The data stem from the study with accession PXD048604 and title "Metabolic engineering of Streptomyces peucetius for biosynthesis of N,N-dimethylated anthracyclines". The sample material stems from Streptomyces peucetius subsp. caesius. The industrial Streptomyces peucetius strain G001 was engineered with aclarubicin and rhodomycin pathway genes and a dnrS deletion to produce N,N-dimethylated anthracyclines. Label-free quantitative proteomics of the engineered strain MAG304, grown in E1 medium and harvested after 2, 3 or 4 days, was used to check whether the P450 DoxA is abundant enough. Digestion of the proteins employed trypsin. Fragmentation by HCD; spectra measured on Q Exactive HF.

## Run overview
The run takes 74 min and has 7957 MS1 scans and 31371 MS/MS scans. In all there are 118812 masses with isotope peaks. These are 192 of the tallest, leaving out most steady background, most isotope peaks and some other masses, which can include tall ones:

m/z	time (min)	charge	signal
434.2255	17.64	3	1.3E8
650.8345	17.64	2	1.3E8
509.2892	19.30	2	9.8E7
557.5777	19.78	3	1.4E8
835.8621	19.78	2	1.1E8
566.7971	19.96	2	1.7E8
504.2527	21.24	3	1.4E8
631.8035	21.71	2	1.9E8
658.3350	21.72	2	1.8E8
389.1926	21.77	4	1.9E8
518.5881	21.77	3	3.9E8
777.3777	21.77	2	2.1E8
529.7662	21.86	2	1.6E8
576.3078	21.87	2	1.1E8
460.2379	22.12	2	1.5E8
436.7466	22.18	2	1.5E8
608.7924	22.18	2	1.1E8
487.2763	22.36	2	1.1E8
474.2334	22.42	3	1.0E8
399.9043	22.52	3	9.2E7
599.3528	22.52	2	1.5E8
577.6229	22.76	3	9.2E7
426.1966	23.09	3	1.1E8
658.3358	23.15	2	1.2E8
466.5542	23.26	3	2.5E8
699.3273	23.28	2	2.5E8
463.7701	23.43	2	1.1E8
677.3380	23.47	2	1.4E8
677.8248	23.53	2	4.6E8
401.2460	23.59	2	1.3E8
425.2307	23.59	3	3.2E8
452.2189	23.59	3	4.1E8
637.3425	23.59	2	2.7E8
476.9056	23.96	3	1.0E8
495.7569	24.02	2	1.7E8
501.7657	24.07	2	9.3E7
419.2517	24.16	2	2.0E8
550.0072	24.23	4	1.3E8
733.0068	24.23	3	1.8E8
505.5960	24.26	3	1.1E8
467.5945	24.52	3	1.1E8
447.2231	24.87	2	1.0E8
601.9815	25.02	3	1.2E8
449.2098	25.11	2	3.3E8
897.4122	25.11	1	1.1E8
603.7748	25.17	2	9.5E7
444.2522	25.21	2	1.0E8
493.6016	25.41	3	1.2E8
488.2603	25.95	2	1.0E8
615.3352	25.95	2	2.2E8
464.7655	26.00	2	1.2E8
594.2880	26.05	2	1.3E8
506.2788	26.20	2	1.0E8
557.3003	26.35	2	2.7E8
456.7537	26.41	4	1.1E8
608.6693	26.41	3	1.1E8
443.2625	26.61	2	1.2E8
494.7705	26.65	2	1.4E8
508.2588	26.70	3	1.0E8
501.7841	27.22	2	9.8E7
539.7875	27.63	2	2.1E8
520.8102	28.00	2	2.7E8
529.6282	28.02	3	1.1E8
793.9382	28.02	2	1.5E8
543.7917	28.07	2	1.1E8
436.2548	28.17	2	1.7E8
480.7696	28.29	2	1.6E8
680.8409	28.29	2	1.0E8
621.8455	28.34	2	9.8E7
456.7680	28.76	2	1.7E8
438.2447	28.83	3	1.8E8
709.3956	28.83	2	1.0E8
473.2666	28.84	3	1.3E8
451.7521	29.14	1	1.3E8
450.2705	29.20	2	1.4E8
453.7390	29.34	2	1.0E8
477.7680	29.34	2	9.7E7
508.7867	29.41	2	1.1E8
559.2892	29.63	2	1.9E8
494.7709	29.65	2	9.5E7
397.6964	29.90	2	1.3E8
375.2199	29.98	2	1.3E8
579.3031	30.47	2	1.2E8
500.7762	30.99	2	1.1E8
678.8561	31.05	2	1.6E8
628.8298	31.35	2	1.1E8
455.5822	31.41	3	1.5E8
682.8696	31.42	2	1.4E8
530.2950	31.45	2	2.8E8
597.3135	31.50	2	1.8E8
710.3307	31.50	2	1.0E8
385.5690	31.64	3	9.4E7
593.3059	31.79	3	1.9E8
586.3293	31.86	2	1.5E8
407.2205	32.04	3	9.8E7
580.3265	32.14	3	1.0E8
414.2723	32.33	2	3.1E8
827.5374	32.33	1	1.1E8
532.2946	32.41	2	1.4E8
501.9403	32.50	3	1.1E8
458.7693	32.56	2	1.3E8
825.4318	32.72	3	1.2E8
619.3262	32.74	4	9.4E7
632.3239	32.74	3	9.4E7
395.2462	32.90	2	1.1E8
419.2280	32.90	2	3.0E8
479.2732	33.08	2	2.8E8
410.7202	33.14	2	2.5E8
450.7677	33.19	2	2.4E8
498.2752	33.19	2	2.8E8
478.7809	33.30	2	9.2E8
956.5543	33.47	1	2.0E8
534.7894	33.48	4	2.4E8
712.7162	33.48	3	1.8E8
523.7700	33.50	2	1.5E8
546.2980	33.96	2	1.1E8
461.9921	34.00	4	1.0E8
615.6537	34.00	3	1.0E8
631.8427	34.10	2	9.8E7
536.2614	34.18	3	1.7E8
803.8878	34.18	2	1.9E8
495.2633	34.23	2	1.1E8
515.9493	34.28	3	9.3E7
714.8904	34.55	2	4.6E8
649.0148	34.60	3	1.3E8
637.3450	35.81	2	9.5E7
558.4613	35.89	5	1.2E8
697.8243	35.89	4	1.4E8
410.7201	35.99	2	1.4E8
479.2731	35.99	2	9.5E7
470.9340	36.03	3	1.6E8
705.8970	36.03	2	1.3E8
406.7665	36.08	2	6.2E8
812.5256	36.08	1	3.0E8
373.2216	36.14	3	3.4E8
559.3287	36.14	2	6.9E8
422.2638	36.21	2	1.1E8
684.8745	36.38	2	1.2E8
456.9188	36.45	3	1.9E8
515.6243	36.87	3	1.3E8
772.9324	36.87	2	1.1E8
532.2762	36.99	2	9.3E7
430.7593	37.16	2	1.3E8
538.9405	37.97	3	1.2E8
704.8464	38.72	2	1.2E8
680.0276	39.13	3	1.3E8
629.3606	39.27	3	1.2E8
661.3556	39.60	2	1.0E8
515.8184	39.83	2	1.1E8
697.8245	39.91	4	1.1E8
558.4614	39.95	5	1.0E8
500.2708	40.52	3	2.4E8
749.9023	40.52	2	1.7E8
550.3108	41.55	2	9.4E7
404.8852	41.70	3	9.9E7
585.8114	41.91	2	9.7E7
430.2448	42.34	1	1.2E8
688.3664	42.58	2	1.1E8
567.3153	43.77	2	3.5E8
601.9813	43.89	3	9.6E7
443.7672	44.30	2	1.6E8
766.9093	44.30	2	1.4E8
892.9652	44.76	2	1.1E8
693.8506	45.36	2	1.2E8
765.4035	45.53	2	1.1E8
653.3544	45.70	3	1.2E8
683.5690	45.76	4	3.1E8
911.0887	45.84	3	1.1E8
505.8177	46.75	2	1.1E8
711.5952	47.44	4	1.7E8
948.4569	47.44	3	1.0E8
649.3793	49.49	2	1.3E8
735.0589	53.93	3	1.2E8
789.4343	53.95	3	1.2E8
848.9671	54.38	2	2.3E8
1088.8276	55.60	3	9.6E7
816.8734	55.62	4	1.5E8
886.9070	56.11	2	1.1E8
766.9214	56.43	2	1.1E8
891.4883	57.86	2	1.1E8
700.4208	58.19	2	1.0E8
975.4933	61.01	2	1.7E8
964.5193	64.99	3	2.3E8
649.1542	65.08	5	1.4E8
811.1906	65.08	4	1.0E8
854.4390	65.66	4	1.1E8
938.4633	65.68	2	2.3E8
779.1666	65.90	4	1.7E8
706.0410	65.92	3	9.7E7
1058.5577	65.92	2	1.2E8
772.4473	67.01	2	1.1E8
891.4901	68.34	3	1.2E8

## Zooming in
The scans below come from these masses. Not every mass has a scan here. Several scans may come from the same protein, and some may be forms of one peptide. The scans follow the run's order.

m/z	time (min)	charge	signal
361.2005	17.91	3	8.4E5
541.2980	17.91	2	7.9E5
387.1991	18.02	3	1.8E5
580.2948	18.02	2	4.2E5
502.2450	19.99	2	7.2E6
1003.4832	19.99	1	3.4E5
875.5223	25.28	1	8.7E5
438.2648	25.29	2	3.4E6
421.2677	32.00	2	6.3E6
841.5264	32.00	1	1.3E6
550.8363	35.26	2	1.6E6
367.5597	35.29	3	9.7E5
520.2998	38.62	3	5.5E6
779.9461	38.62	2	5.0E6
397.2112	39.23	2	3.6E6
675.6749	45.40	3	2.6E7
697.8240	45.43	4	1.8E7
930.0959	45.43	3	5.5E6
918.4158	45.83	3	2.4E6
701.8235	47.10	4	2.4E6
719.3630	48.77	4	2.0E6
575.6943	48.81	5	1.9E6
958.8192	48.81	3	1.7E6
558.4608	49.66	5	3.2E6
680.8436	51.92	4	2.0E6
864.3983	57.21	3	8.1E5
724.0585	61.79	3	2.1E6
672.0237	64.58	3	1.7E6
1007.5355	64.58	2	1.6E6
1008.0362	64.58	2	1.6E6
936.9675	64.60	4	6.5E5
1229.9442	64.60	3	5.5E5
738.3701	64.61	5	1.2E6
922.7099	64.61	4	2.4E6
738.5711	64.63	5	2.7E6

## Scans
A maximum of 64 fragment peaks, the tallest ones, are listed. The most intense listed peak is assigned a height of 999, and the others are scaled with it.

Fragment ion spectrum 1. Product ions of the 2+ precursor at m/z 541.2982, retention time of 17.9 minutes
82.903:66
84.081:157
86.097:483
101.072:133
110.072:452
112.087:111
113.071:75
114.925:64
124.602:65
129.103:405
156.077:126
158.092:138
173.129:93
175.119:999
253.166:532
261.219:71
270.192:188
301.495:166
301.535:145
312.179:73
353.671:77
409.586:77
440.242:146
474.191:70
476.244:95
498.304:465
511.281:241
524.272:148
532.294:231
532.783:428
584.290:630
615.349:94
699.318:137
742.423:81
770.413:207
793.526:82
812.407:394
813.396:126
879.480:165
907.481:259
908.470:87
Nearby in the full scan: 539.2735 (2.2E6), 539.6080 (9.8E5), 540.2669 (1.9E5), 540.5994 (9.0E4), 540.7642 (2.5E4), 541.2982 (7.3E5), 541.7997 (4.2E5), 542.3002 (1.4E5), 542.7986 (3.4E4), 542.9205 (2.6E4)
Best match: IRLDGSQHR
Assignment confidence: 0.99
Peak labels: immonium L/I = 86.097 | immonium Q = 101.072 | immonium H = 110.072 | immonium R-NH3 = 112.087 | y1-NH3 = 158.092 | y1 = 175.119 | b2-NH3 = 253.166 | b2 = 270.192 | y2 = 312.179 | y3 = 440.242 | y8-NH3++ = 476.244 | b4 = 498.304 | parent-H2O++ = 532.294 | parent-NH3++ = 532.783 | y5 = 584.290 | y6 = 699.318 | a7 = 742.423 | b7 = 770.413 | y7 = 812.407 | a8 = 879.480 | b8 = 907.481

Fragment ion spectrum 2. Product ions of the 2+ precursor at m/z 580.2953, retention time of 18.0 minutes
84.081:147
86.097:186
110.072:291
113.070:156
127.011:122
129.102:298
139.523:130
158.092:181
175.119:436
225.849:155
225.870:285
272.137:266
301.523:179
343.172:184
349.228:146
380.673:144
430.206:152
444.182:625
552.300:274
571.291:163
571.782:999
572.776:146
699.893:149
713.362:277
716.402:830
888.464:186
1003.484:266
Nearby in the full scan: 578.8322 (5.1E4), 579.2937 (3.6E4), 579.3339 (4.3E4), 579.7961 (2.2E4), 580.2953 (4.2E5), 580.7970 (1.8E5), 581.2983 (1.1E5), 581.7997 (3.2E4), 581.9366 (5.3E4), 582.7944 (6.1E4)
Best match: RDGDAVVSAGGR
Assignment confidence: 0.90
Peak labels: y1-NH3 = 158.092 | y1 = 175.119 | b2 = 272.137 | y4-NH3 = 343.172 | y5-NH3 = 430.206 | b4 = 444.182 | parent-H2O++ = 571.291 | parent-NH3++ = 571.782 | b7 = 713.362 | y8 = 716.402 | y10 = 888.464 | y11 = 1003.484

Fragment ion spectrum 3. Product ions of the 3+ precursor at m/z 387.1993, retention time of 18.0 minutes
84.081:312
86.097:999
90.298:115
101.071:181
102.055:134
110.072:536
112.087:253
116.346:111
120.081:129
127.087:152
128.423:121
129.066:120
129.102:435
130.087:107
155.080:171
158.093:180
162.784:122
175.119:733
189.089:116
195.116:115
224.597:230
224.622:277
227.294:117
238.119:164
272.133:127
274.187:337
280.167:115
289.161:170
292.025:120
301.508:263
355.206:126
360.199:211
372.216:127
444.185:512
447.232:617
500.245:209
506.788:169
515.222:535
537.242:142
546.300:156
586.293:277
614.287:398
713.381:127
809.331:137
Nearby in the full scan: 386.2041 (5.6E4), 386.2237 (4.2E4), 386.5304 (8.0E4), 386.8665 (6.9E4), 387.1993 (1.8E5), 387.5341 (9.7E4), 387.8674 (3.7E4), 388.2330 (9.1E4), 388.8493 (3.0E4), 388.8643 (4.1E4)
The same neutral mass as scan 2, at another charge and at about the same time. Recurring here: scan 2's b2, b4 and y1.
Best match: RDGDAVVSAGGR
Assignment confidence: 0.99
Peak labels: immonium R-NH3 = 112.087 | y1-NH3 = 158.093 | y1 = 175.119 | b2 = 272.133 | y3 = 289.161 | y4 = 360.199 | b4 = 444.185 | y5 = 447.232 | b5 = 515.222 | y6 = 546.300 | a6 = 586.293 | b6 = 614.287

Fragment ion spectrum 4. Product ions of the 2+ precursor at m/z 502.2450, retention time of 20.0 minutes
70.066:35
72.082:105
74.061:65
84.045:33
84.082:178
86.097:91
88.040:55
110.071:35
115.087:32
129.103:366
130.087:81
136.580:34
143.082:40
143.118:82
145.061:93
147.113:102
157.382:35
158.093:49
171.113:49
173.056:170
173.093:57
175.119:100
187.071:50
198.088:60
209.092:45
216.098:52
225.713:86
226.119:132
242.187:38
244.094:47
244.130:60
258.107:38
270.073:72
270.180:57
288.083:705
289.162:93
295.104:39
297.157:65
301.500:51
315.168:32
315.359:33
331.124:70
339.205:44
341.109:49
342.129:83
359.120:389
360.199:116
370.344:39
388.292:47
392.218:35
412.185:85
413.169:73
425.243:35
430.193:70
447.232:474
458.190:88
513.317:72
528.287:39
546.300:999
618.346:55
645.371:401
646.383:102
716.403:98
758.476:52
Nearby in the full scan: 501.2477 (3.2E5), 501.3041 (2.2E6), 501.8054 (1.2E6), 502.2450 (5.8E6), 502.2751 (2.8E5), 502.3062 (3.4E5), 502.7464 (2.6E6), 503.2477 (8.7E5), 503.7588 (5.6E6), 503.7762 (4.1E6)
Against scan 2, this peptide measures about 156.10 Da lighter. The peaks in common include scan 2's y1 and y8. Shifted by that mass: that scan's b4 to 288.083 (b3 here).
Best match: DGDAVVSAGGR
Assignment confidence: 0.99
Peak labels: immonium V = 72.082 | a1 = 88.040 | int(AV-CO) = 143.118 | a2 = 145.061 | y1-NH3 = 158.093 | int(AV) = 171.113 | b2 = 173.056 | y1 = 175.119 | int(DA) = 187.071 | int(SAG-H2O) = 198.088 | int(SAG) = 216.098 | int(GDA) = 244.094 | b3-H2O = 270.073 | int(AVV) = 270.180 | b3 = 288.083 | y3 = 289.162 | int(VSAG) = 315.168 | a4 = 331.124 | b4-H2O = 341.109 | b4 = 359.120 | y4 = 360.199 | a5 = 430.193 | y5 = 447.232 | b5 = 458.190 | y6-H2O = 528.287 | y6 = 546.300 | y7 = 645.371 | y8 = 716.403

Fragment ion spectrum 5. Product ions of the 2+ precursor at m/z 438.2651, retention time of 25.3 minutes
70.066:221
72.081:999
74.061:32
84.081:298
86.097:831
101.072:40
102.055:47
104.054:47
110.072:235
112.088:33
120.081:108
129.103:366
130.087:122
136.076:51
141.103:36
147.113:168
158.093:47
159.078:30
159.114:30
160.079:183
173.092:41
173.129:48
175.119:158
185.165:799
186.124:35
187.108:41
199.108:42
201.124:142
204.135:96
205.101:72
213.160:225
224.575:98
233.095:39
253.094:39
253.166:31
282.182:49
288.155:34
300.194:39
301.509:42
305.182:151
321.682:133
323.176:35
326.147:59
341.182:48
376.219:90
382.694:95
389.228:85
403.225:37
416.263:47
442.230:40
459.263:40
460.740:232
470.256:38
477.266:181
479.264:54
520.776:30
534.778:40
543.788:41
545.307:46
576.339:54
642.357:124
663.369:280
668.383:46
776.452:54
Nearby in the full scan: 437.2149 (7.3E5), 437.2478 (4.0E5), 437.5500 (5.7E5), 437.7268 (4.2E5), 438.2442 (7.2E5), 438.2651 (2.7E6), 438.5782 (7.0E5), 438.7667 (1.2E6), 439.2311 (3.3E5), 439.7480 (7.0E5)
Best match: VLSVTATGK
Assignment confidence: 0.99
Peak labels: immonium V = 72.081 | immonium T = 74.061 | immonium K-NH3 = 84.081 | immonium L/I = 86.097 | y1-H2O = 129.103 | y1-NH3 = 130.087 | y1 = 147.113 | int(TG) = 159.078 | int(TA) = 173.092 | int(LS-CO) = 173.129 | a2 = 185.165 | y2-H2O = 186.124 | y2-NH3 = 187.108 | int(LS) = 201.124 | y2 = 204.135 | b2 = 213.160 | b3-H2O = 282.182 | y3-NH3 = 288.155 | b3 = 300.194 | y3 = 305.182 | y4 = 376.219 | y5 = 477.266 | y6 = 576.339 | y7 = 663.369 | y8 = 776.452

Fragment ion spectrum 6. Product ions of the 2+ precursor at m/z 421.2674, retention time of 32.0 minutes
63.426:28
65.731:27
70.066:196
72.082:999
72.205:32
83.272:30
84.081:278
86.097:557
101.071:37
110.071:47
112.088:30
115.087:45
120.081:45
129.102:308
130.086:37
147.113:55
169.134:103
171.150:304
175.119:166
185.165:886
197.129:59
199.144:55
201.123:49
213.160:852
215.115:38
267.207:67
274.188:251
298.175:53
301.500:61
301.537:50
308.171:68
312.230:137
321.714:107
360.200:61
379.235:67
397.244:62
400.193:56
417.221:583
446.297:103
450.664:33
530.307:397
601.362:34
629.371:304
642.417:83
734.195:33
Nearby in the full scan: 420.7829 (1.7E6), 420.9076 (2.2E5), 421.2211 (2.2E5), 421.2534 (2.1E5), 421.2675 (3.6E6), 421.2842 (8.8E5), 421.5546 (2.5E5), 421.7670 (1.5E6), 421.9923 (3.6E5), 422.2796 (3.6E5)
Best match: VLVIGGGAR
Assignment confidence: 0.99
Peak labels: immonium V = 72.082 | immonium L/I = 86.097 | immonium R-NH3 = 112.088 | y1 = 175.119 | a2 = 185.165 | b2 = 213.160 | b3 = 312.230 | y4 = 360.200 | y5-NH3 = 400.193 | y5 = 417.221 | y6 = 530.307 | y7 = 629.371

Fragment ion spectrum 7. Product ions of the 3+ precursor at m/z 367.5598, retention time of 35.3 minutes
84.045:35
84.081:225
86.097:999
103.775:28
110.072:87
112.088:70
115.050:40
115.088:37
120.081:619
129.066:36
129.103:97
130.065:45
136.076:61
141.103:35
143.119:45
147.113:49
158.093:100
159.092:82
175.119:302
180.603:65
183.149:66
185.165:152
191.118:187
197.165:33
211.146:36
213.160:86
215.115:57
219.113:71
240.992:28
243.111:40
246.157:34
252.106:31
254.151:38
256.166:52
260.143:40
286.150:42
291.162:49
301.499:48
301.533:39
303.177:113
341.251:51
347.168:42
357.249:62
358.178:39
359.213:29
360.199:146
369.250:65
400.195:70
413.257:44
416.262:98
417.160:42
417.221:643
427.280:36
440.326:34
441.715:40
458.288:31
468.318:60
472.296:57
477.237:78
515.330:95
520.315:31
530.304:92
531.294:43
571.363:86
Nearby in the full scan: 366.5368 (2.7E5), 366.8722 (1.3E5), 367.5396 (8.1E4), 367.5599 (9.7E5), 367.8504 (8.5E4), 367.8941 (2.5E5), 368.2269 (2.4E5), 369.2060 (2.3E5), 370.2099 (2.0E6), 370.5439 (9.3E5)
Compared with scan 6, the neutral mass is about 259.14 Da heavier. Recurring here: that scan's y1, y4, y5 and y6. Shifted by that mass: scan 6's b2 to 472.296 (b4 here), b3 to 571.363 (b5 here).
Best match: MKVLVIGGGAR
Assignment confidence: 0.99
Peak labels: immonium K-NH3 = 84.081 | immonium L/I = 86.097 | immonium R-NH3 = 112.088 | int(GG) = 115.050 | int(GA) = 129.066 | y1-NH3 = 158.093 | y1 = 175.119 | y4++ = 180.603 | int(VL-CO) = 185.165 | int(VL) = 213.160 | int(GGGA) = 243.111 | y2 = 246.157 | b2 = 260.143 | y3-NH3 = 286.150 | y3 = 303.177 | b3 = 359.213 | y4 = 360.199 | y5-NH3 = 400.195 | y5 = 417.221 | int(KVLV) = 440.326 | b4 = 472.296 | y6 = 530.304 | b5 = 571.363

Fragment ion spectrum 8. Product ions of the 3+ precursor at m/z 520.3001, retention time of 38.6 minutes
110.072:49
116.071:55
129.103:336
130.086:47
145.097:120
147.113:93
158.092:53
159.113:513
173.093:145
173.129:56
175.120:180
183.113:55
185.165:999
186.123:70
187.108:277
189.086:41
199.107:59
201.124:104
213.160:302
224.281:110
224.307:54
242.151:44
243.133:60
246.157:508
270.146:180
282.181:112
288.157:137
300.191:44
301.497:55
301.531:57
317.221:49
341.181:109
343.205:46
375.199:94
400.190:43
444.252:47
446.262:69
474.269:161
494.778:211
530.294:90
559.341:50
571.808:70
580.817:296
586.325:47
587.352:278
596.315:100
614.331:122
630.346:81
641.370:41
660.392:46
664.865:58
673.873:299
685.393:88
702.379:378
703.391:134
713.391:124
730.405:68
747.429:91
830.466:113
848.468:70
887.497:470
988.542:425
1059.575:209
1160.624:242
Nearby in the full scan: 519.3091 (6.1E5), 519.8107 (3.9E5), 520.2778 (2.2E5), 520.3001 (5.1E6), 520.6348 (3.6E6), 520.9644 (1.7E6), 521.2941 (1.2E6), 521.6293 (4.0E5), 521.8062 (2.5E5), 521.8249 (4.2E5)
Relative to scan 5, this peptide measures about 683.36 Da heavier. The peaks in common include scan 5's b2 and b3. Moved by the same mass: scan 5's y1 to 830.466 (y7 here), y2 to 887.497 (y8 here), y3 to 988.542 (y9 here), y4 to 1059.575 (y10 here), y5 to 1160.624 (y11 here).
Best match: VLSVTATGKDLVEAR
Assignment confidence: 0.99
Peak labels: int(TA-CO) = 145.097 | y1-NH3 = 158.092 | int(SV-CO) = 159.113 | int(TA) = 173.093 | int(LS-CO) = 173.129 | y1 = 175.120 | int(LS-H2O) = 183.113 | a2 = 185.165 | int(GK) = 186.123 | int(SV) = 187.108 | int(LS) = 201.124 | b2 = 213.160 | y2 = 246.157 | int(SVT-H2O) = 270.146 | b3-H2O = 282.181 | int(SVT) = 288.157 | b3 = 300.191 | y3 = 375.199 | y8++ = 444.252 | y4 = 474.269 | y9++ = 494.778 | y10++ = 530.294 | y11-H2O++ = 571.808 | y11++ = 580.817 | y5 = 587.352 | y12++ = 630.346 | y13-H2O++ = 664.865 | y13++ = 673.873 | y6 = 702.379 | y14++ = 730.405 | y7 = 830.466 | y8 = 887.497 | y9 = 988.542 | y10 = 1059.575 | y11 = 1160.624

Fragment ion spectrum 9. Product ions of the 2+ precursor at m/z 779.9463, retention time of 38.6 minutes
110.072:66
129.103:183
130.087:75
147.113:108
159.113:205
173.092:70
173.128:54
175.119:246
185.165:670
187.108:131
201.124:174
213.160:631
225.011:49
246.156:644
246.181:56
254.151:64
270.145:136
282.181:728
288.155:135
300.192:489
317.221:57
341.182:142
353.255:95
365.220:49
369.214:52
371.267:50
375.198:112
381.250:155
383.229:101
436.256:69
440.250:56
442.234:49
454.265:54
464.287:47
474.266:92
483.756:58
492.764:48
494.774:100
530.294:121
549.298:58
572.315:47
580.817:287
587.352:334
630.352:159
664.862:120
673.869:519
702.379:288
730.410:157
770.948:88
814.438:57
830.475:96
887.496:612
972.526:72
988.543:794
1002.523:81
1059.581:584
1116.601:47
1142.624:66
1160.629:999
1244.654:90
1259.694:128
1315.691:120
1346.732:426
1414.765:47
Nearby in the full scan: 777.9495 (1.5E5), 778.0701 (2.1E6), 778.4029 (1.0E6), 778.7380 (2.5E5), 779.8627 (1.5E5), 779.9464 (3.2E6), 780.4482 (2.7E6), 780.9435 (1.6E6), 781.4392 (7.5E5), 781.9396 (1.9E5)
Same neutral mass as scan 8, in a different charge state and at about the same time. The peaks in common include scan 8's y9++, y10, y10++, y11, y11++, y12++, y13++ and y14++.
Best match: VLSVTATGKDLVEAR
Assignment confidence: 0.99
Peak labels: int(SV-CO) = 159.113 | int(TA) = 173.092 | int(LS-CO) = 173.128 | y1 = 175.119 | a2 = 185.165 | int(SV) = 187.108 | int(LS) = 201.124 | b2 = 213.160 | y2 = 246.156 | int(SVT-H2O) = 270.145 | b3-H2O = 282.181 | int(SVT) = 288.155 | b3 = 300.192 | y3 = 375.198 | b4-H2O = 381.250 | y4 = 474.266 | y9++ = 494.774 | y10++ = 530.294 | y11++ = 580.817 | y5 = 587.352 | y12++ = 630.352 | y13-H2O++ = 664.862 | y13++ = 673.869 | y6 = 702.379 | y14++ = 730.410 | y7 = 830.475 | y8 = 887.496 | y9 = 988.543 | y10 = 1059.581 | y11-H2O = 1142.624 | y11 = 1160.629 | y12 = 1259.694 | y13 = 1346.732

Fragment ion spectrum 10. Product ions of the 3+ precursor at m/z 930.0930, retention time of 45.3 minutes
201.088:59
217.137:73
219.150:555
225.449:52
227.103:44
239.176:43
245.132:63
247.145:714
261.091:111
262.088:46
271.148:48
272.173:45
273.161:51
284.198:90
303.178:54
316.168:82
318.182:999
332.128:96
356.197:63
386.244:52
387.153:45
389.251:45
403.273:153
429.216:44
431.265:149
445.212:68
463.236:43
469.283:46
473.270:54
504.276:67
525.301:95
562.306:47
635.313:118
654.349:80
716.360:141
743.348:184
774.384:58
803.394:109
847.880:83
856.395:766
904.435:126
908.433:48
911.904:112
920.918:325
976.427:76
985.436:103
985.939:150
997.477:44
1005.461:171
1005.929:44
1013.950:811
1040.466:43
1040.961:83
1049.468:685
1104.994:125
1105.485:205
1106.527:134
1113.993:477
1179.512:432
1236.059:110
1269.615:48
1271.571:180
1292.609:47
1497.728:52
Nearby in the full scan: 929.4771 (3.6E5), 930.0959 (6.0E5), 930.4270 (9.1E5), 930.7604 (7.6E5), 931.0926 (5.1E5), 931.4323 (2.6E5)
Best match: FVALMEAGEEPESEAAMAAAEEH[Carbamidomethyl]RR
Assignment confidence: 0.70
Peak labels: int(EA) = 201.088 | int(LM-CO) = 217.137 | a2 = 219.150 | int(EP) = 227.103 | int(LM) = 245.132 | b2 = 247.145 | int(ME) = 261.091 | int(VAL) = 284.198 | int(ALM) = 316.168 | b3 = 318.182 | int(MEA) = 332.128 | int(EAGE) = 387.153 | a4 = 403.273 | b4 = 431.265 | int(ALME) = 445.212 | y7++ = 463.236 | y3 = 525.301 | b5 = 562.306 | y11++ = 635.313 | y4 = 654.349 | y13++ = 743.348 | y15-NH3++ = 847.880 | y15++ = 856.395 | y7-NH3 = 908.433 | y16-H2O++ = 911.904 | y16++ = 920.918 | y17-H2O++ = 976.427 | y17++ = 985.436 | y17++ M+1 = 985.939 | y18++ = 1013.950 | y19-H2O++ = 1040.466 | y19-NH3++ = 1040.961 | y19++ = 1049.468 | y20-H2O++ = 1104.994 | y20-NH3++ = 1105.485 | y20++ = 1113.993 | y21++ = 1179.512 | y22++ = 1236.059 | y11 = 1269.615 | y23++ = 1271.571

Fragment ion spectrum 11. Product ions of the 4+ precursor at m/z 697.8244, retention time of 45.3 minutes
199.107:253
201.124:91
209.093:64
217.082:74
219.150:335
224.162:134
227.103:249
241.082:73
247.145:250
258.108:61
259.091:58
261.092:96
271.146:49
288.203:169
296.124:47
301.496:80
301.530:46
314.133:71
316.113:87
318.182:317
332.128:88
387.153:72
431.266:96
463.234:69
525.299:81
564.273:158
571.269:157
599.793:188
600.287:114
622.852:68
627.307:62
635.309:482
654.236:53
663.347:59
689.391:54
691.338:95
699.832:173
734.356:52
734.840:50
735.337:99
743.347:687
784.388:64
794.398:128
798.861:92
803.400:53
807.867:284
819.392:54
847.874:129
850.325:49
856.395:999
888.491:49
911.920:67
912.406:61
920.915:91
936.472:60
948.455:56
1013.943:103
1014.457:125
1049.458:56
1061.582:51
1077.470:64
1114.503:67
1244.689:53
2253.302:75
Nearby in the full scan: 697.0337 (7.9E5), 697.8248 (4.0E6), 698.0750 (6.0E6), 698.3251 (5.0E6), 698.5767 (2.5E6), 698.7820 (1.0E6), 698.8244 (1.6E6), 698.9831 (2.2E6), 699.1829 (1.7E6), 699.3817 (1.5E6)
Best match: FVALMEAGEEPESEAAMAAAEEH[Carbamidomethyl]RR
Assignment confidence: 0.65
Peak labels: int(EP-CO) = 199.107 | int(EP-H2O) = 209.093 | int(ES) = 217.082 | a2 = 219.150 | int(EP) = 227.103 | int(EE-H2O) = 241.082 | b2 = 247.145 | int(EAG) = 258.108 | int(EE) = 259.091 | int(ME) = 261.092 | int(PES-H2O) = 296.124 | int(PES) = 314.133 | int(GEE) = 316.113 | b3 = 318.182 | int(MEA) = 332.128 | int(EAGE) = 387.153 | b4 = 431.266 | y7++ = 463.234 | y3 = 525.299 | y9++ = 564.273 | y15+++ = 571.269 | y10++ = 599.793 | y11++ = 635.309 | y12++ = 699.832 | y13-NH3++ = 734.840 | y13++ = 743.347 | y14-H2O++ = 798.861 | y14++ = 807.867 | y15-NH3++ = 847.874 | y15++ = 856.395 | y16-H2O++ = 911.920 | y16-NH3++ = 912.406 | y16++ = 920.915 | b9 = 948.455 | y18++ = 1013.943 | y19++ = 1049.458

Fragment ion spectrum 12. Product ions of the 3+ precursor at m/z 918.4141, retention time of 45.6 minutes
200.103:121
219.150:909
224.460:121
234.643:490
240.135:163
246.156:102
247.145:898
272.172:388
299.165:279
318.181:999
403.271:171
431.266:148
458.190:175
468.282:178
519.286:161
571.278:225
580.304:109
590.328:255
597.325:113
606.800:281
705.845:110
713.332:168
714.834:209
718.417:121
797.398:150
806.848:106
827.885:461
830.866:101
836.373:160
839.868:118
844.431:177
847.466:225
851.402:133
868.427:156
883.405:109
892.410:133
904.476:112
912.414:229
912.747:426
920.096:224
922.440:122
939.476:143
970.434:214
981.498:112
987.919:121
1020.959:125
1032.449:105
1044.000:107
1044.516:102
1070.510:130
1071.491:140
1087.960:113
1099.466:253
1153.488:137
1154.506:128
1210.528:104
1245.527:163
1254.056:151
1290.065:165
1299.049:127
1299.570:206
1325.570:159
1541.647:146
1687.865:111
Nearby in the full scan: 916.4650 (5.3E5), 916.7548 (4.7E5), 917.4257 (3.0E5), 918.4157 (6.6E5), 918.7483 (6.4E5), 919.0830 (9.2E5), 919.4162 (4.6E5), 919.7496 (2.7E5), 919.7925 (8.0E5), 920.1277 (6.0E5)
Best match: FVALMEAGEEPESEAAMAAAEEHRR with a sodium ion in place of a proton (+21.982 Da); the site is not settled
Assignment confidence: 0.90
Peak labels: a2 = 219.150 | y3++ = 234.643 | b2 = 247.145 | y4++ = 299.165 | b3 = 318.181 | a4 = 403.271 | b4 = 431.266 | y3 = 468.282 | y10++ = 571.278 | y4 = 597.325 | y11++ = 606.800 | b6 = 713.332 | y13++ = 714.834 | y6 = 797.398 | y15++ = 827.885 | y23+++ = 836.373 | y16-H2O++ = 883.405 | y16++ = 892.410 | parent-H2O+++ = 912.414 | parent-NH3+++ = 912.747 | y8 = 939.476 | b9 = 970.434 | y19++ = 1020.959 | y9 = 1070.510 | y20-NH3++ = 1087.960 | b10 = 1099.466 | y21-NH3++ = 1153.488 | y23-NH3++ = 1245.527 | y23++ = 1254.056 | b24++ = 1290.065 | b12 = 1325.570 | b14 = 1541.647

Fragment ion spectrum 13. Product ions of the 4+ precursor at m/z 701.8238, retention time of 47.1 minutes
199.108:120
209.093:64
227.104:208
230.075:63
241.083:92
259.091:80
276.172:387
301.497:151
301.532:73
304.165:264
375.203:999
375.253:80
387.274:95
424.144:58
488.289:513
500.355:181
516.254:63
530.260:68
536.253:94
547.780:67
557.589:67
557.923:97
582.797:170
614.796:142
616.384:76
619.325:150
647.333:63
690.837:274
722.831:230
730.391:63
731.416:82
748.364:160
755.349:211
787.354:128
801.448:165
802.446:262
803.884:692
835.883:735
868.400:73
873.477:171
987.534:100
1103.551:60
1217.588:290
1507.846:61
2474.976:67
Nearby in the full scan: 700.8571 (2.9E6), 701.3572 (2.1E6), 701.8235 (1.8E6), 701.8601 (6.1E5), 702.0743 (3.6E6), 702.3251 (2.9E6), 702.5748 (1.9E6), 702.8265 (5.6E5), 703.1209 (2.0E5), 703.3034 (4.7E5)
Best match: [Carbamidomethyl]-FVALMEAGEEPESEAAM[Oxidation]AAAEEHRR
Assignment confidence: 0.40
Peak labels: int(EP-CO) = 199.108 | int(EP-H2O) = 209.093 | int(EP) = 227.104 | int(EE-H2O) = 241.083 | int(EE) = 259.091 | a2 = 276.172 | b2 = 304.165 | b3 = 375.203 | b4 = 488.289 | y15+++ = 557.589 | y15+++ M+1 = 557.923 | y11-CH4SO++ = 582.797 | y11++ = 614.796 | b5 = 619.325 | y13-CH4SO++ = 690.837 | y13++ = 722.831 | b6 = 748.364 | y14++ = 787.354 | y15-CH4SO++ = 803.884 | y15++ = 835.883

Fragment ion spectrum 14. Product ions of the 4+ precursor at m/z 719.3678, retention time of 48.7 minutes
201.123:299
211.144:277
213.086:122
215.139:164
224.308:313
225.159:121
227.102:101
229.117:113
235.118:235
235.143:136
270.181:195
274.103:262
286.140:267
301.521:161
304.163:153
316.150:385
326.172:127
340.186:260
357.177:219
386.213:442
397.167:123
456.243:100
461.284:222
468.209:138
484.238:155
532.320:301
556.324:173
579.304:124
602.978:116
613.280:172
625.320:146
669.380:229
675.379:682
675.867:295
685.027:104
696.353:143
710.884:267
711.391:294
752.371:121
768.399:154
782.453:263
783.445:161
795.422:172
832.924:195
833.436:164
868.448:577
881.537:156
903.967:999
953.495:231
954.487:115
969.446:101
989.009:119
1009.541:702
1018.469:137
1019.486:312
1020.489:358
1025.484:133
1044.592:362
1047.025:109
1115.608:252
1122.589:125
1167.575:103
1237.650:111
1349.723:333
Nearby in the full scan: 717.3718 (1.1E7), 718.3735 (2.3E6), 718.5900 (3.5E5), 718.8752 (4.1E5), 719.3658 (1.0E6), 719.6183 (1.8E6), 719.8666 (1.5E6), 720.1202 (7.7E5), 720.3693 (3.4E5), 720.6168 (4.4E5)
Best match: TGDPIEGLDAVAAEDAPHAYVLHAGTKR
Assignment confidence: 0.99
Peak labels: int(LD-CO) = 201.123 | int(PI) = 211.144 | int(DP) = 213.086 | int(LD) = 229.117 | int(PH) = 235.118 | b3 = 274.103 | int(GLD) = 286.140 | int(DPI) = 326.172 | int(PIE) = 340.186 | int(GLDA) = 357.177 | a5 = 456.243 | y4 = 461.284 | b5 = 484.238 | y5 = 532.320 | y16+++ = 579.304 | y17+++ = 602.978 | b6 = 613.280 | int(PIEGLD) = 625.320 | y6 = 669.380 | y12++ = 675.379 | y13++ = 710.884 | y13++ M+1 = 711.391 | y14++ = 768.399 | y7 = 782.453 | y15++ = 832.924 | y16++ = 868.448 | y8 = 881.537 | y17++ = 903.967 | y18++ = 953.495 | b10 = 969.446 | y19++ = 989.009 | y9 = 1044.592 | y22-H2O++ = 1122.589 | y12 = 1349.723

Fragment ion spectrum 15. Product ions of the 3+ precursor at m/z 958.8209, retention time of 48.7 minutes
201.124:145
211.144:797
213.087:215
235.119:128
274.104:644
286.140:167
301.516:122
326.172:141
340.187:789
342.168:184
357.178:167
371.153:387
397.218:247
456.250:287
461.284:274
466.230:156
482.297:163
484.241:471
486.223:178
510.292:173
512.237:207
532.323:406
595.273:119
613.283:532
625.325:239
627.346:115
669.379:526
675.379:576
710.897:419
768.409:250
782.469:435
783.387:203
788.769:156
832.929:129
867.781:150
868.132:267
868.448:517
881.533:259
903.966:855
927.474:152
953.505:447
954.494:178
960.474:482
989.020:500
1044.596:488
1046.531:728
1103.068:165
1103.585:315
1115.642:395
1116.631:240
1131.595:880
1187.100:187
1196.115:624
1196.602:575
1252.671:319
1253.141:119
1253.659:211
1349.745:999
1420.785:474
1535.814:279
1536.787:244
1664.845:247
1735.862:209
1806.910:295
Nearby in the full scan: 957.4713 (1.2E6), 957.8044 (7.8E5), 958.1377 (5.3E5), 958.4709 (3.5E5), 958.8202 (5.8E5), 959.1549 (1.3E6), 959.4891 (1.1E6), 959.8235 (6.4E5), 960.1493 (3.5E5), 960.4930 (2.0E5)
The same neutral mass as scan 14, in a different charge state and at about the same time. Recurring here: scan 14's y12++, y13++, y14++, y15++, y16++, y17++, y18++ and y19++.
Best match: TGDPIEGLDAVAAEDAPHAYVLHAGTKR
Assignment confidence: 0.99
Peak labels: int(PI) = 211.144 | int(DP) = 213.087 | int(PH) = 235.119 | b3 = 274.104 | int(GLD) = 286.140 | int(DPI) = 326.172 | int(PIE) = 340.187 | int(GLDA) = 357.178 | b4 = 371.153 | y4 = 461.284 | b5-H2O = 466.230 | b5 = 484.241 | int(PIEGL) = 510.292 | y5 = 532.323 | b6-H2O = 595.273 | b6 = 613.283 | y6 = 669.379 | y12++ = 675.379 | y13++ = 710.897 | y14++ = 768.409 | y7 = 782.469 | b8 = 783.387 | y15++ = 832.929 | y25+++ = 867.781 | y16++ = 868.448 | y8 = 881.533 | y17++ = 903.966 | y18++ = 953.505 | y19++ = 989.020 | y9 = 1044.596 | y20++ = 1046.531 | y21++ = 1103.068 | y10 = 1115.642 | y22++ = 1131.595 | y23-H2O++ = 1187.100 | y23++ = 1196.115 | y11 = 1252.671 | y12 = 1349.745 | y13 = 1420.785 | y14 = 1535.814 | y15 = 1664.845 | y16 = 1735.862 | y17 = 1806.910

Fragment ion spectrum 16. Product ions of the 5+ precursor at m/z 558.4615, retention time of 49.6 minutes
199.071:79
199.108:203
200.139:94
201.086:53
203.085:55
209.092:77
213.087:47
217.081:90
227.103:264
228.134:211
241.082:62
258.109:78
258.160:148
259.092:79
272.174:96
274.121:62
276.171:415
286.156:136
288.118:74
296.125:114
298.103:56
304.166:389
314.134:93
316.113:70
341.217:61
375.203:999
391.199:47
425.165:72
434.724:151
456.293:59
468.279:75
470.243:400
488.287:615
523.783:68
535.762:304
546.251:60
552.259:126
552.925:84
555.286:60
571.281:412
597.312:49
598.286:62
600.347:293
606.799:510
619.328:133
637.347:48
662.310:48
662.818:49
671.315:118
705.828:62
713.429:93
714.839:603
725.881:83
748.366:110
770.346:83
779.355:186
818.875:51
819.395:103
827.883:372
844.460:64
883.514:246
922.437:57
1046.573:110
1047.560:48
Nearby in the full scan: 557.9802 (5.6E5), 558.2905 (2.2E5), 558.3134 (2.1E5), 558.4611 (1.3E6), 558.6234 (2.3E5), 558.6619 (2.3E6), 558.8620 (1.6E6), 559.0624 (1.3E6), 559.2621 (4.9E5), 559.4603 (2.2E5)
Relative to scan 12, this peptide measures about 35.05 Da heavier. Recurring here: that scan's y3, y10++, y11++, y13++ and y15++. Moved by the same mass: scan 12's b6 to 748.366.
Best match: [Carbamidomethyl]-FVALMEAGEEPESEAAMAAAEEHRR
Assignment confidence: 0.75
Peak labels: int(ES-H2O) = 199.071 | int(EP-CO) = 199.108 | int(EA) = 201.086 | int(AM) = 203.085 | int(EP-H2O) = 209.092 | int(ES) = 217.081 | int(EP) = 227.103 | int(EE-H2O) = 241.082 | int(EAG) = 258.109 | int(EE) = 259.092 | int(AAM) = 274.121 | a2 = 276.171 | b2-H2O = 286.156 | int(SEA) = 288.118 | int(PES-H2O) = 296.125 | int(GEE-H2O) = 298.103 | b2 = 304.166 | int(PES) = 314.134 | int(GEE) = 316.113 | b3 = 375.203 | y7++ = 434.724 | y3 = 468.279 | y8++ = 470.243 | b4 = 488.287 | y9++ = 535.762 | y15+++ = 552.259 | y10++ = 571.281 | y11-NH3++ = 598.286 | y11++ = 606.799 | b5 = 619.328 | y12-H2O++ = 662.310 | y12++ = 671.315 | y13-H2O++ = 705.828 | y13++ = 714.839 | b6 = 748.366 | y14-H2O++ = 770.346 | y14++ = 779.355 | y15-H2O++ = 818.875 | y15++ = 827.883

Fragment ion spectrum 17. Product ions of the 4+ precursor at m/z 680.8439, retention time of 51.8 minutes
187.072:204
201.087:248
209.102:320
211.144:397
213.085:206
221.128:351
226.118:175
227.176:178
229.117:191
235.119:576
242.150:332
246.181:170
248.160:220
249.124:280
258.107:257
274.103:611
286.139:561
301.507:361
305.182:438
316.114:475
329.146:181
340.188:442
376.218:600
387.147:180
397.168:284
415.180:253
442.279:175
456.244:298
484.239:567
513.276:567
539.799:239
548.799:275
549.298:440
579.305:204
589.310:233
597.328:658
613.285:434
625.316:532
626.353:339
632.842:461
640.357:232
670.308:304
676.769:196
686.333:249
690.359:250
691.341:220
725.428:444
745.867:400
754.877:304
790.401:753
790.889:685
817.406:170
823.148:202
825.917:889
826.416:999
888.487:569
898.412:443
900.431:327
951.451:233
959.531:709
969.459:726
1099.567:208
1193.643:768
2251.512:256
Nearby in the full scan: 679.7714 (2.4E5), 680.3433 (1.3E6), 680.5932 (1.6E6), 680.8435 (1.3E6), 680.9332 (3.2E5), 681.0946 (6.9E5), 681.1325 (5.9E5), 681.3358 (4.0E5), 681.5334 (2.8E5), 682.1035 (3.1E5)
Best match: TGDPIEGLDAVAAEDAPHAYVLHAGTK selected as M+2
Assignment confidence: 0.99
Peak labels: int(EG) = 187.072 | int(AE) = 201.087 | int(HA) = 209.102 | int(PI) = 211.144 | int(DP) = 213.085 | int(LD) = 229.117 | int(PH) = 235.119 | int(AVA) = 242.150 | y2 = 248.160 | b3 = 274.103 | int(GLD) = 286.139 | y3 = 305.182 | int(AED) = 316.114 | int(PIE) = 340.188 | y4 = 376.218 | int(EGLD) = 415.180 | a5 = 456.244 | b5 = 484.239 | y5 = 513.276 | y10-H2O++ = 539.799 | y10++ = 548.799 | y10++ M+1 = 549.298 | y11++ = 597.328 | b6 = 613.285 | int(PIEGLD) = 625.316 | y6 = 626.353 | y12++ = 632.842 | b7 = 670.308 | y13++ = 690.359 | y7 = 725.428 | y14-H2O++ = 745.867 | y14++ = 754.877 | y15++ = 790.401 | y16-NH3++ = 817.406 | y16++ = 825.917 | y16++ M+1 = 826.416 | y8 = 888.487 | b9 = 898.412 | b10-H2O = 951.451 | y9 = 959.531 | b10 = 969.459 | y11 = 1193.643

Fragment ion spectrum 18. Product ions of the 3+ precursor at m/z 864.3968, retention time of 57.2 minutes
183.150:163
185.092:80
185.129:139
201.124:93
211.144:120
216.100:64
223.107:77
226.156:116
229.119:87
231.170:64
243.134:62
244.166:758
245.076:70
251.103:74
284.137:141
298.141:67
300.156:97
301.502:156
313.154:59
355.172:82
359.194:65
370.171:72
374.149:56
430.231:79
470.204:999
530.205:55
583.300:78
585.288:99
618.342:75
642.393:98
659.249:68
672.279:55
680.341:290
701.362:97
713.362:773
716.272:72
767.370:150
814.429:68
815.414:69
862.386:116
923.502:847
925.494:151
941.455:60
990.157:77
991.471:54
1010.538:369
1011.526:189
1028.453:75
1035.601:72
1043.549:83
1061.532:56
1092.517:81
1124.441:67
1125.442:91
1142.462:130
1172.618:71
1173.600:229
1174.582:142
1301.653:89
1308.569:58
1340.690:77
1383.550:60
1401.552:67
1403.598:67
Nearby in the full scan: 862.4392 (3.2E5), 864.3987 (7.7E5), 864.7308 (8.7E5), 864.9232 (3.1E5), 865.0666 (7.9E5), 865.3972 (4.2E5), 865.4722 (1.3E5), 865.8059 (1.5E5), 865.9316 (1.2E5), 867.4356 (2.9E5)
Best match: ALDN[Deamidated]DEGPNTGGM[Oxidation]GAYSPLPWADPK selected as M+1
Assignment confidence: 0.50
Not ruled out: ALDDDEGPNTGGM[Oxidation]GAYSPLPWADPK selected as M+1, 0.35
Peak labels (top candidate): int(PL-CO) = 183.150 | int(SP) = 185.092 | b2 = 185.129 | int(LD-CO) = 201.124 | int(PL) = 211.144 | int(NT) = 216.100 | int(YS-CO) = 223.107 | y2-H2O = 226.156 | int(LD) = 229.119 | y2 = 244.166 | int(DE) = 245.076 | int(YS) = 251.103 | int(PW) = 284.137 | b3 = 300.156 | int(PNT) = 313.154 | y3 = 359.194 | int(GPNT) = 370.171 | y4 = 430.231 | int(PWAD) = 470.204 | b5 = 530.205 | b6 = 659.249 | int(PLPWAD) = 680.341 | y6 = 713.362 | b7 = 716.272 | y8 = 923.502 | y9 = 1010.538 | b12-H2O = 1124.441 | b12-NH3 = 1125.442 | b12 = 1142.462 | y10 = 1173.600 | y12 = 1301.653

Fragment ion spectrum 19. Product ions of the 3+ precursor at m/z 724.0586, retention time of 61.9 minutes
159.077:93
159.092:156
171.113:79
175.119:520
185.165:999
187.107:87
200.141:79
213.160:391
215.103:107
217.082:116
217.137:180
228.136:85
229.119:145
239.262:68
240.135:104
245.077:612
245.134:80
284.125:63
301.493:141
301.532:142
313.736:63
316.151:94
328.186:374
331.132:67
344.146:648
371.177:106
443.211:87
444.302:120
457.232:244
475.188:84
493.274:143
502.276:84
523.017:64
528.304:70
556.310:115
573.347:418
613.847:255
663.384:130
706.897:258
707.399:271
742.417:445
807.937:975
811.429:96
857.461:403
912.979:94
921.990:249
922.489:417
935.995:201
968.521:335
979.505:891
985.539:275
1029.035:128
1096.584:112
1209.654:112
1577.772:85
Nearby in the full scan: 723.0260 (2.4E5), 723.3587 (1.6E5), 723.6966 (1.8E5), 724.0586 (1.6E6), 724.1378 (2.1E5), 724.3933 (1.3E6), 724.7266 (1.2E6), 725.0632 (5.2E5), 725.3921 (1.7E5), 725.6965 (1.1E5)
Best match: LVDEVMASVLQPTVDELRR
Assignment confidence: 0.99
Peak labels: int(AS) = 159.077 | y1 = 175.119 | a2 = 185.165 | int(SV) = 187.107 | b2 = 213.160 | int(VD) = 215.103 | int(DE-CO) = 217.082 | int(EV) = 229.119 | int(DE) = 245.077 | int(TVD) = 316.151 | b3 = 328.186 | int(VDE) = 344.146 | int(VDEV) = 443.211 | y3 = 444.302 | b4 = 457.232 | int(DEVM) = 475.188 | y8++ = 493.274 | y4 = 573.347 | y10++ = 613.847 | y11++ = 663.384 | y12++ = 706.897 | y12++ M+1 = 707.399 | y13++ = 742.417 | y14++ = 807.937 | y15++ = 857.461 | y16-H2O++ = 912.979 | y16++ = 921.990 | y16++ M+1 = 922.489 | y8-NH3 = 968.521 | y17++ = 979.505 | y8 = 985.539 | y18++ = 1029.035 | y9-NH3 = 1096.584 | y10-NH3 = 1209.654

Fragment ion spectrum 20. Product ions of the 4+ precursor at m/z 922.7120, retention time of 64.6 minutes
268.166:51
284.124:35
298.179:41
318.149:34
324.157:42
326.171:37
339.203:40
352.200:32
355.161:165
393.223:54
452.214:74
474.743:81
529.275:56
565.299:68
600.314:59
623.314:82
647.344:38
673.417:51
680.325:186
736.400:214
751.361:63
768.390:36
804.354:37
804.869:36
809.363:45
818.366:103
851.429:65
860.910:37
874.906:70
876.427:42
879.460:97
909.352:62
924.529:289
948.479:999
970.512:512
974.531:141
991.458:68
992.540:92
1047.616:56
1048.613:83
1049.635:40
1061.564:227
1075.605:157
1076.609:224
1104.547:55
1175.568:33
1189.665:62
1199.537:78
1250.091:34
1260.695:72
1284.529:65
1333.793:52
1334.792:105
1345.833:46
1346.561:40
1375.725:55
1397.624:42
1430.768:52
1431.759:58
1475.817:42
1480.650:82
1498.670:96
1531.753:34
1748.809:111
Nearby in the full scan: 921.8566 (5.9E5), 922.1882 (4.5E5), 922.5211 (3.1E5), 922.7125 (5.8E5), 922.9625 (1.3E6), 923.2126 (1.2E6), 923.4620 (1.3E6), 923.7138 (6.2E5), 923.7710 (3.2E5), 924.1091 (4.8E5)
Best match: GC[Carbamidomethyl]GPEGDHVFLDLTHLPPEQLDAKLPDITEFAR
Assignment confidence: 0.90
Peak labels: int(GPE) = 284.124 | int(PPE) = 324.157 | int(LPD) = 326.171 | int(LTH) = 352.200 | int(PEQ) = 355.161 | y3 = 393.223 | int(PPEQ) = 452.214 | y8++ = 474.743 | int(PPEQL) = 565.299 | y5 = 623.314 | y17+++ = 647.344 | int(PPEQLD) = 680.325 | y6 = 736.400 | b15-H2O++ = 809.363 | b15++ = 818.366 | y7 = 851.429 | b16++ = 874.906 | b24+++ = 876.427 | b9 = 909.352 | y8 = 948.479 | y17++ = 970.512 | y9 = 1061.564 | y10 = 1189.665 | b23++ = 1250.091 | y11 = 1260.695 | b12 = 1284.529 | y12 = 1375.725 | b13 = 1397.624 | y25-H2O++ = 1430.768 | b14-H2O = 1480.650 | b14 = 1498.670 | b16 = 1748.809

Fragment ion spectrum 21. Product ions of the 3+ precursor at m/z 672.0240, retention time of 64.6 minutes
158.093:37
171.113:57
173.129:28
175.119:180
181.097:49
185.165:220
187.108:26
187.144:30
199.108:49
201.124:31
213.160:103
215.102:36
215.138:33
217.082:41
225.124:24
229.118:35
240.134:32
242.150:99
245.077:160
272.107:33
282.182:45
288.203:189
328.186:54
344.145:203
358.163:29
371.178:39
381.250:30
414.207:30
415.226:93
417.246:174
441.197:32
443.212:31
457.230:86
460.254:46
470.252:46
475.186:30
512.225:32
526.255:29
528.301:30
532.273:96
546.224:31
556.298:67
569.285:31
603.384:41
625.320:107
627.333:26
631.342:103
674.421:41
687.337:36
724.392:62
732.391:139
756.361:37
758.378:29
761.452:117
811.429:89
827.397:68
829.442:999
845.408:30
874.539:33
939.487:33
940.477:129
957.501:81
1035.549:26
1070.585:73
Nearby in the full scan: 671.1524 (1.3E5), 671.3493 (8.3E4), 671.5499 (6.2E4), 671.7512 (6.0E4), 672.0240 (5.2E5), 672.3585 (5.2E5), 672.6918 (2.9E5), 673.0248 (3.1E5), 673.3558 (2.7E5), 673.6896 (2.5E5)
Compared with scan 19, this peptide measures about 156.10 Da lighter. Recurring here: scan 19's b2, b3, b4 and y1. Shifted by that mass, divided by the ion's charge: scan 19's y3 to 288.203 (y2 here), y4 to 417.246 (y3 here), y8 to 829.442 (y7 here), y8++ to 415.226 (y7++ here).
Best match: LVDEVMASVLQPTVDELR
Assignment confidence: 0.99
Peak labels: y1-NH3 = 158.093 | int(PT-CO) = 171.113 | int(TV-CO) = 173.129 | y1 = 175.119 | int(PT-H2O) = 181.097 | a2 = 185.165 | int(SV) = 187.108 | int(PT) = 199.108 | int(TV) = 201.124 | b2 = 213.160 | int(VD) = 215.102 | int(DE-CO) = 217.082 | int(EV) = 229.118 | int(LQ) = 242.150 | int(DE) = 245.077 | y2 = 288.203 | b3 = 328.186 | int(VDE) = 344.145 | int(DEL) = 358.163 | y7++ = 415.226 | y3 = 417.246 | int(VDEV) = 443.212 | b4 = 457.230 | y8-H2O++ = 470.252 | int(DEVM) = 475.186 | a5 = 528.301 | y4 = 532.273 | b5 = 556.298 | y5 = 631.342 | b6 = 687.337 | y6 = 732.391 | b7 = 758.378 | y7-H2O = 811.429 | b8-H2O = 827.397 | y7 = 829.442 | b8 = 845.408 | y8-H2O = 939.487 | y8-NH3 = 940.477 | y8 = 957.501 | y9 = 1070.585

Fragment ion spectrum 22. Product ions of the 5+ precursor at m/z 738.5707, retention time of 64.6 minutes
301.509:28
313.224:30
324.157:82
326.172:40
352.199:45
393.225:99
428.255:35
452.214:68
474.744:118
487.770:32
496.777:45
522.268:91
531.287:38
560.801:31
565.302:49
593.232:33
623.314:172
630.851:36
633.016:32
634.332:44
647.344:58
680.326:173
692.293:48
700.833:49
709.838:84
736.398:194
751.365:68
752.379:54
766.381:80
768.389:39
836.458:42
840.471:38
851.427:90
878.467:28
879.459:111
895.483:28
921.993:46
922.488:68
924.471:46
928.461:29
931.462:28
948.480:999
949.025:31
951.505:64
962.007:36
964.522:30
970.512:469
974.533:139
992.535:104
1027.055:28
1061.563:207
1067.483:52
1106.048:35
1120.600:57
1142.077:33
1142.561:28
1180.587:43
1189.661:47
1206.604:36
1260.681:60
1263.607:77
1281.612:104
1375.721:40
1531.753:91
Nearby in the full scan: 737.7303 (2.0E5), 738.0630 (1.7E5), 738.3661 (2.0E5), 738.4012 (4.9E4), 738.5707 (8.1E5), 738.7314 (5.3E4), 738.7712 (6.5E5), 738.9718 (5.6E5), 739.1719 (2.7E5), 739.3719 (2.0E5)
Best match: GC[Carbamidomethyl]GPEGDHVFLDLTHLPPEQLDAKLPDITEFAR selected as M+1
Assignment confidence: 0.90
Peak labels: int(AKL) = 313.224 | int(PPE) = 324.157 | int(LPD) = 326.172 | int(LTH) = 352.199 | y3 = 393.225 | int(PPEQ) = 452.214 | y8++ = 474.744 | y4 = 522.268 | y9++ = 531.287 | int(PPEQL) = 565.302 | y5 = 623.314 | y11++ = 630.851 | y17+++ = 647.344 | int(PPEQLD) = 680.326 | y6 = 736.398 | y7 = 851.427 | y16++ = 921.993 | y16++ M+1 = 922.488 | y8-NH3 = 931.462 | y8 = 948.480 | y17-NH3++ = 962.007 | y17++ = 970.512 | y18++ = 1027.055 | y9 = 1061.563 | y10 = 1189.661 | y12 = 1375.721

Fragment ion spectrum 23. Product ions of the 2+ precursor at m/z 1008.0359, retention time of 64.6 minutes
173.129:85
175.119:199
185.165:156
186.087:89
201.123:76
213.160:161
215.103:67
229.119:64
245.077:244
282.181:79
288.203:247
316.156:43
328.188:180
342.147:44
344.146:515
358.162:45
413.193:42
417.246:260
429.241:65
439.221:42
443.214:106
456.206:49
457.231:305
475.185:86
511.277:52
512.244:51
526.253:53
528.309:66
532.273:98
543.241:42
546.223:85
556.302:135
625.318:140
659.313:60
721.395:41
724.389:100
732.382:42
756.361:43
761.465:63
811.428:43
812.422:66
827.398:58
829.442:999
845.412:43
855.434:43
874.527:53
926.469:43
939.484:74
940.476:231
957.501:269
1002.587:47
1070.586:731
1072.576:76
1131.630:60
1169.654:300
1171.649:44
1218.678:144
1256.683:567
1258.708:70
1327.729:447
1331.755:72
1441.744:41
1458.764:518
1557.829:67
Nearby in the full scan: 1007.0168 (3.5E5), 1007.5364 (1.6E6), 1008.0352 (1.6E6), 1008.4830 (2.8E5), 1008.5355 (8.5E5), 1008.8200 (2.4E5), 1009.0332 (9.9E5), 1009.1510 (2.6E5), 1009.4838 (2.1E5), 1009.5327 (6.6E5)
Best match: LVDEVMASVLQPTVDELR selected as M+1
Assignment confidence: 0.99
Peak labels: int(TV-CO) = 173.129 | y1 = 175.119 | a2 = 185.165 | int(TV) = 201.123 | b2 = 213.160 | int(VD) = 215.103 | int(EV) = 229.119 | int(DE) = 245.077 | y2 = 288.203 | b3 = 328.188 | int(VDE) = 344.146 | int(DEL) = 358.162 | y3 = 417.246 | b4-H2O = 439.221 | int(VDEV) = 443.214 | b4 = 457.231 | int(DEVM) = 475.185 | y4 = 532.273 | b5 = 556.302 | y6 = 732.382 | y7-H2O = 811.428 | y7-NH3 = 812.422 | b8-H2O = 827.398 | y7 = 829.442 | b8 = 845.412 | b9-H2O = 926.469 | y8-H2O = 939.484 | y8-NH3 = 940.476 | y8 = 957.501 | y9 = 1070.586 | y10 = 1169.654 | y11 = 1256.683 | y12 = 1327.729 | y13-NH3 = 1441.744 | y13 = 1458.764 | y14 = 1557.829

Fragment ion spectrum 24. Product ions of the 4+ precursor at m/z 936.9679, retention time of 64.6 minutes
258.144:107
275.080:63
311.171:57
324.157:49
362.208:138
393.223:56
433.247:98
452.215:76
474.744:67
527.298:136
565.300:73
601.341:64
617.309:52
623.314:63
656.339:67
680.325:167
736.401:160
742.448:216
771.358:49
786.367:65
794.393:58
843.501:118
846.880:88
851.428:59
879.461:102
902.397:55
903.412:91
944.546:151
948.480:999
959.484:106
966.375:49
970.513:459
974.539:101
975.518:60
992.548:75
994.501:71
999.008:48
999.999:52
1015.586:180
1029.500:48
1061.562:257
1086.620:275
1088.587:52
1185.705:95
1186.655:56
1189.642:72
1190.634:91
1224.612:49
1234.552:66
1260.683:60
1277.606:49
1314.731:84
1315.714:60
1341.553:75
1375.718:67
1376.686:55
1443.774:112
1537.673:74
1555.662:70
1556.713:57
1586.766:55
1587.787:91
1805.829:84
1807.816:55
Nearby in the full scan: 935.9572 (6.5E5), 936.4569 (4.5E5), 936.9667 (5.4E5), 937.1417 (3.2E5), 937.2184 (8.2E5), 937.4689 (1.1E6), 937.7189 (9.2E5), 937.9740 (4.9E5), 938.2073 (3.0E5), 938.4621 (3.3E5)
Best match: [Carbamidomethyl]-GC[Carbamidomethyl]GPEGDHVFLDLTHLPPEQLDAKLPDITEFAR
Assignment confidence: 0.15
Not ruled out: GC[Carbamidomethyl]GPEGDH[Carbamidomethyl]VFLDLTHLPPEQLDAKLPDITEFAR, 0.10
Same sequence; the site is what is uncertain.
Peak labels (top candidate): b2 = 275.080 | int(PPE) = 324.157 | y3 = 393.223 | int(PPEQ) = 452.215 | y8++ = 474.744 | int(PPEQL) = 565.300 | y5 = 623.314 | int(PPEQLD) = 680.325 | y6 = 736.401 | b15++ = 846.880 | y7 = 851.428 | b16++ = 903.412 | y8 = 948.480 | b9 = 966.375 | y17++ = 970.513 | y9 = 1061.562 | y10 = 1189.642 | b22-NH3++ = 1234.552 | y11 = 1260.683 | b12 = 1341.553 | y12 = 1375.718 | b14-H2O = 1537.673 | b14 = 1555.662 | b16 = 1805.829

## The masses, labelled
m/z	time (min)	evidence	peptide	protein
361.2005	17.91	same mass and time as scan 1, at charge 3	IRLDGSQHR	purD
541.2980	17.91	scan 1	IRLDGSQHR	purD
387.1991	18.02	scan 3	RDGDAVVSAGGR	purD
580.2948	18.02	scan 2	RDGDAVVSAGGR	purD
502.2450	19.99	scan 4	DGDAVVSAGGR	purD
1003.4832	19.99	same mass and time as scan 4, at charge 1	DGDAVVSAGGR	purD
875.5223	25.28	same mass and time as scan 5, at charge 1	VLSVTATGK	purD
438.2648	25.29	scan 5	VLSVTATGK	purD
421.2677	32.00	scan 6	VLVIGGGAR	purD
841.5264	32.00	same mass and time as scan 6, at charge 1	VLVIGGGAR	purD
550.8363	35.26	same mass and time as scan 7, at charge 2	MKVLVIGGGAR	purD
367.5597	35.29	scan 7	MKVLVIGGGAR	purD
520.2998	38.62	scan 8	VLSVTATGKDLVEAR	purD
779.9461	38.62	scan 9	VLSVTATGKDLVEAR	purD
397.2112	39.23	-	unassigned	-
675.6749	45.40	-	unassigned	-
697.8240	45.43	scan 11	FVALMEAGEEPESEAAMAAAEEH[Carbamidomethyl]RR (uncertain)	-
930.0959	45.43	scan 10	FVALMEAGEEPESEAAMAAAEEH[Carbamidomethyl]RR (uncertain)	-
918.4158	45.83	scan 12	FVALMEAGEEPESEAAMAAAEEHRR plus a sodium ion in place of a proton (+21.982 Da), site not determined	-
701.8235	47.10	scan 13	[Carbamidomethyl]-FVALMEAGEEPESEAAM[Oxidation]AAAEEHRR (only a guess)	-
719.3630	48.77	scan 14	TGDPIEGLDAVAAEDAPHAYVLHAGTKR	purD
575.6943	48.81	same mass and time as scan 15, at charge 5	TGDPIEGLDAVAAEDAPHAYVLHAGTKR	purD
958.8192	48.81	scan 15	TGDPIEGLDAVAAEDAPHAYVLHAGTKR	purD
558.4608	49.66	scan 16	[Carbamidomethyl]-FVALMEAGEEPESEAAMAAAEEHRR (uncertain)	-
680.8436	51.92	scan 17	TGDPIEGLDAVAAEDAPHAYVLHAGTK selected as M+2	purD
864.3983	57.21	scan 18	ALDN[Deamidated]DEGPNTGGM[Oxidation]GAYSPLPWADPK selected as M+1 (only a guess)	purD, if the peptide is right
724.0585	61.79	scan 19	LVDEVMASVLQPTVDELRR	purD
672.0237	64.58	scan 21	LVDEVMASVLQPTVDELR	purD
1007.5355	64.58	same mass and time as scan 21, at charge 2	LVDEVMASVLQPTVDELR	purD
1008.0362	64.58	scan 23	LVDEVMASVLQPTVDELR selected as M+1	purD
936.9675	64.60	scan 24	[Carbamidomethyl]-GC[Carbamidomethyl]GPEGDHVFLDLTHLPPEQLDAKLPDITEFAR (only a guess)	-
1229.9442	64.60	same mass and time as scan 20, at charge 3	GC[Carbamidomethyl]GPEGDHVFLDLTHLPPEQLDAKLPDITEFAR	-
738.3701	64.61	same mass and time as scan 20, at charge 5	GC[Carbamidomethyl]GPEGDHVFLDLTHLPPEQLDAKLPDITEFAR	-
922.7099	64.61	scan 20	GC[Carbamidomethyl]GPEGDHVFLDLTHLPPEQLDAKLPDITEFAR	-
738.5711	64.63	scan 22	GC[Carbamidomethyl]GPEGDHVFLDLTHLPPEQLDAKLPDITEFAR selected as M+1	-

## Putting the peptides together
- Scans 1, 2, 3, 4, 5, 6, 7, 8, 9, 14, 15, 17, 19, 21 and 23: 11 peptides of Phosphoribosylamine--glycine ligase (purD, A0ABY6IAW5). These scans cover residues 1-11, 231-249, 335-388 and 398-406 of its 416 residues. Scan 18 may belong here too.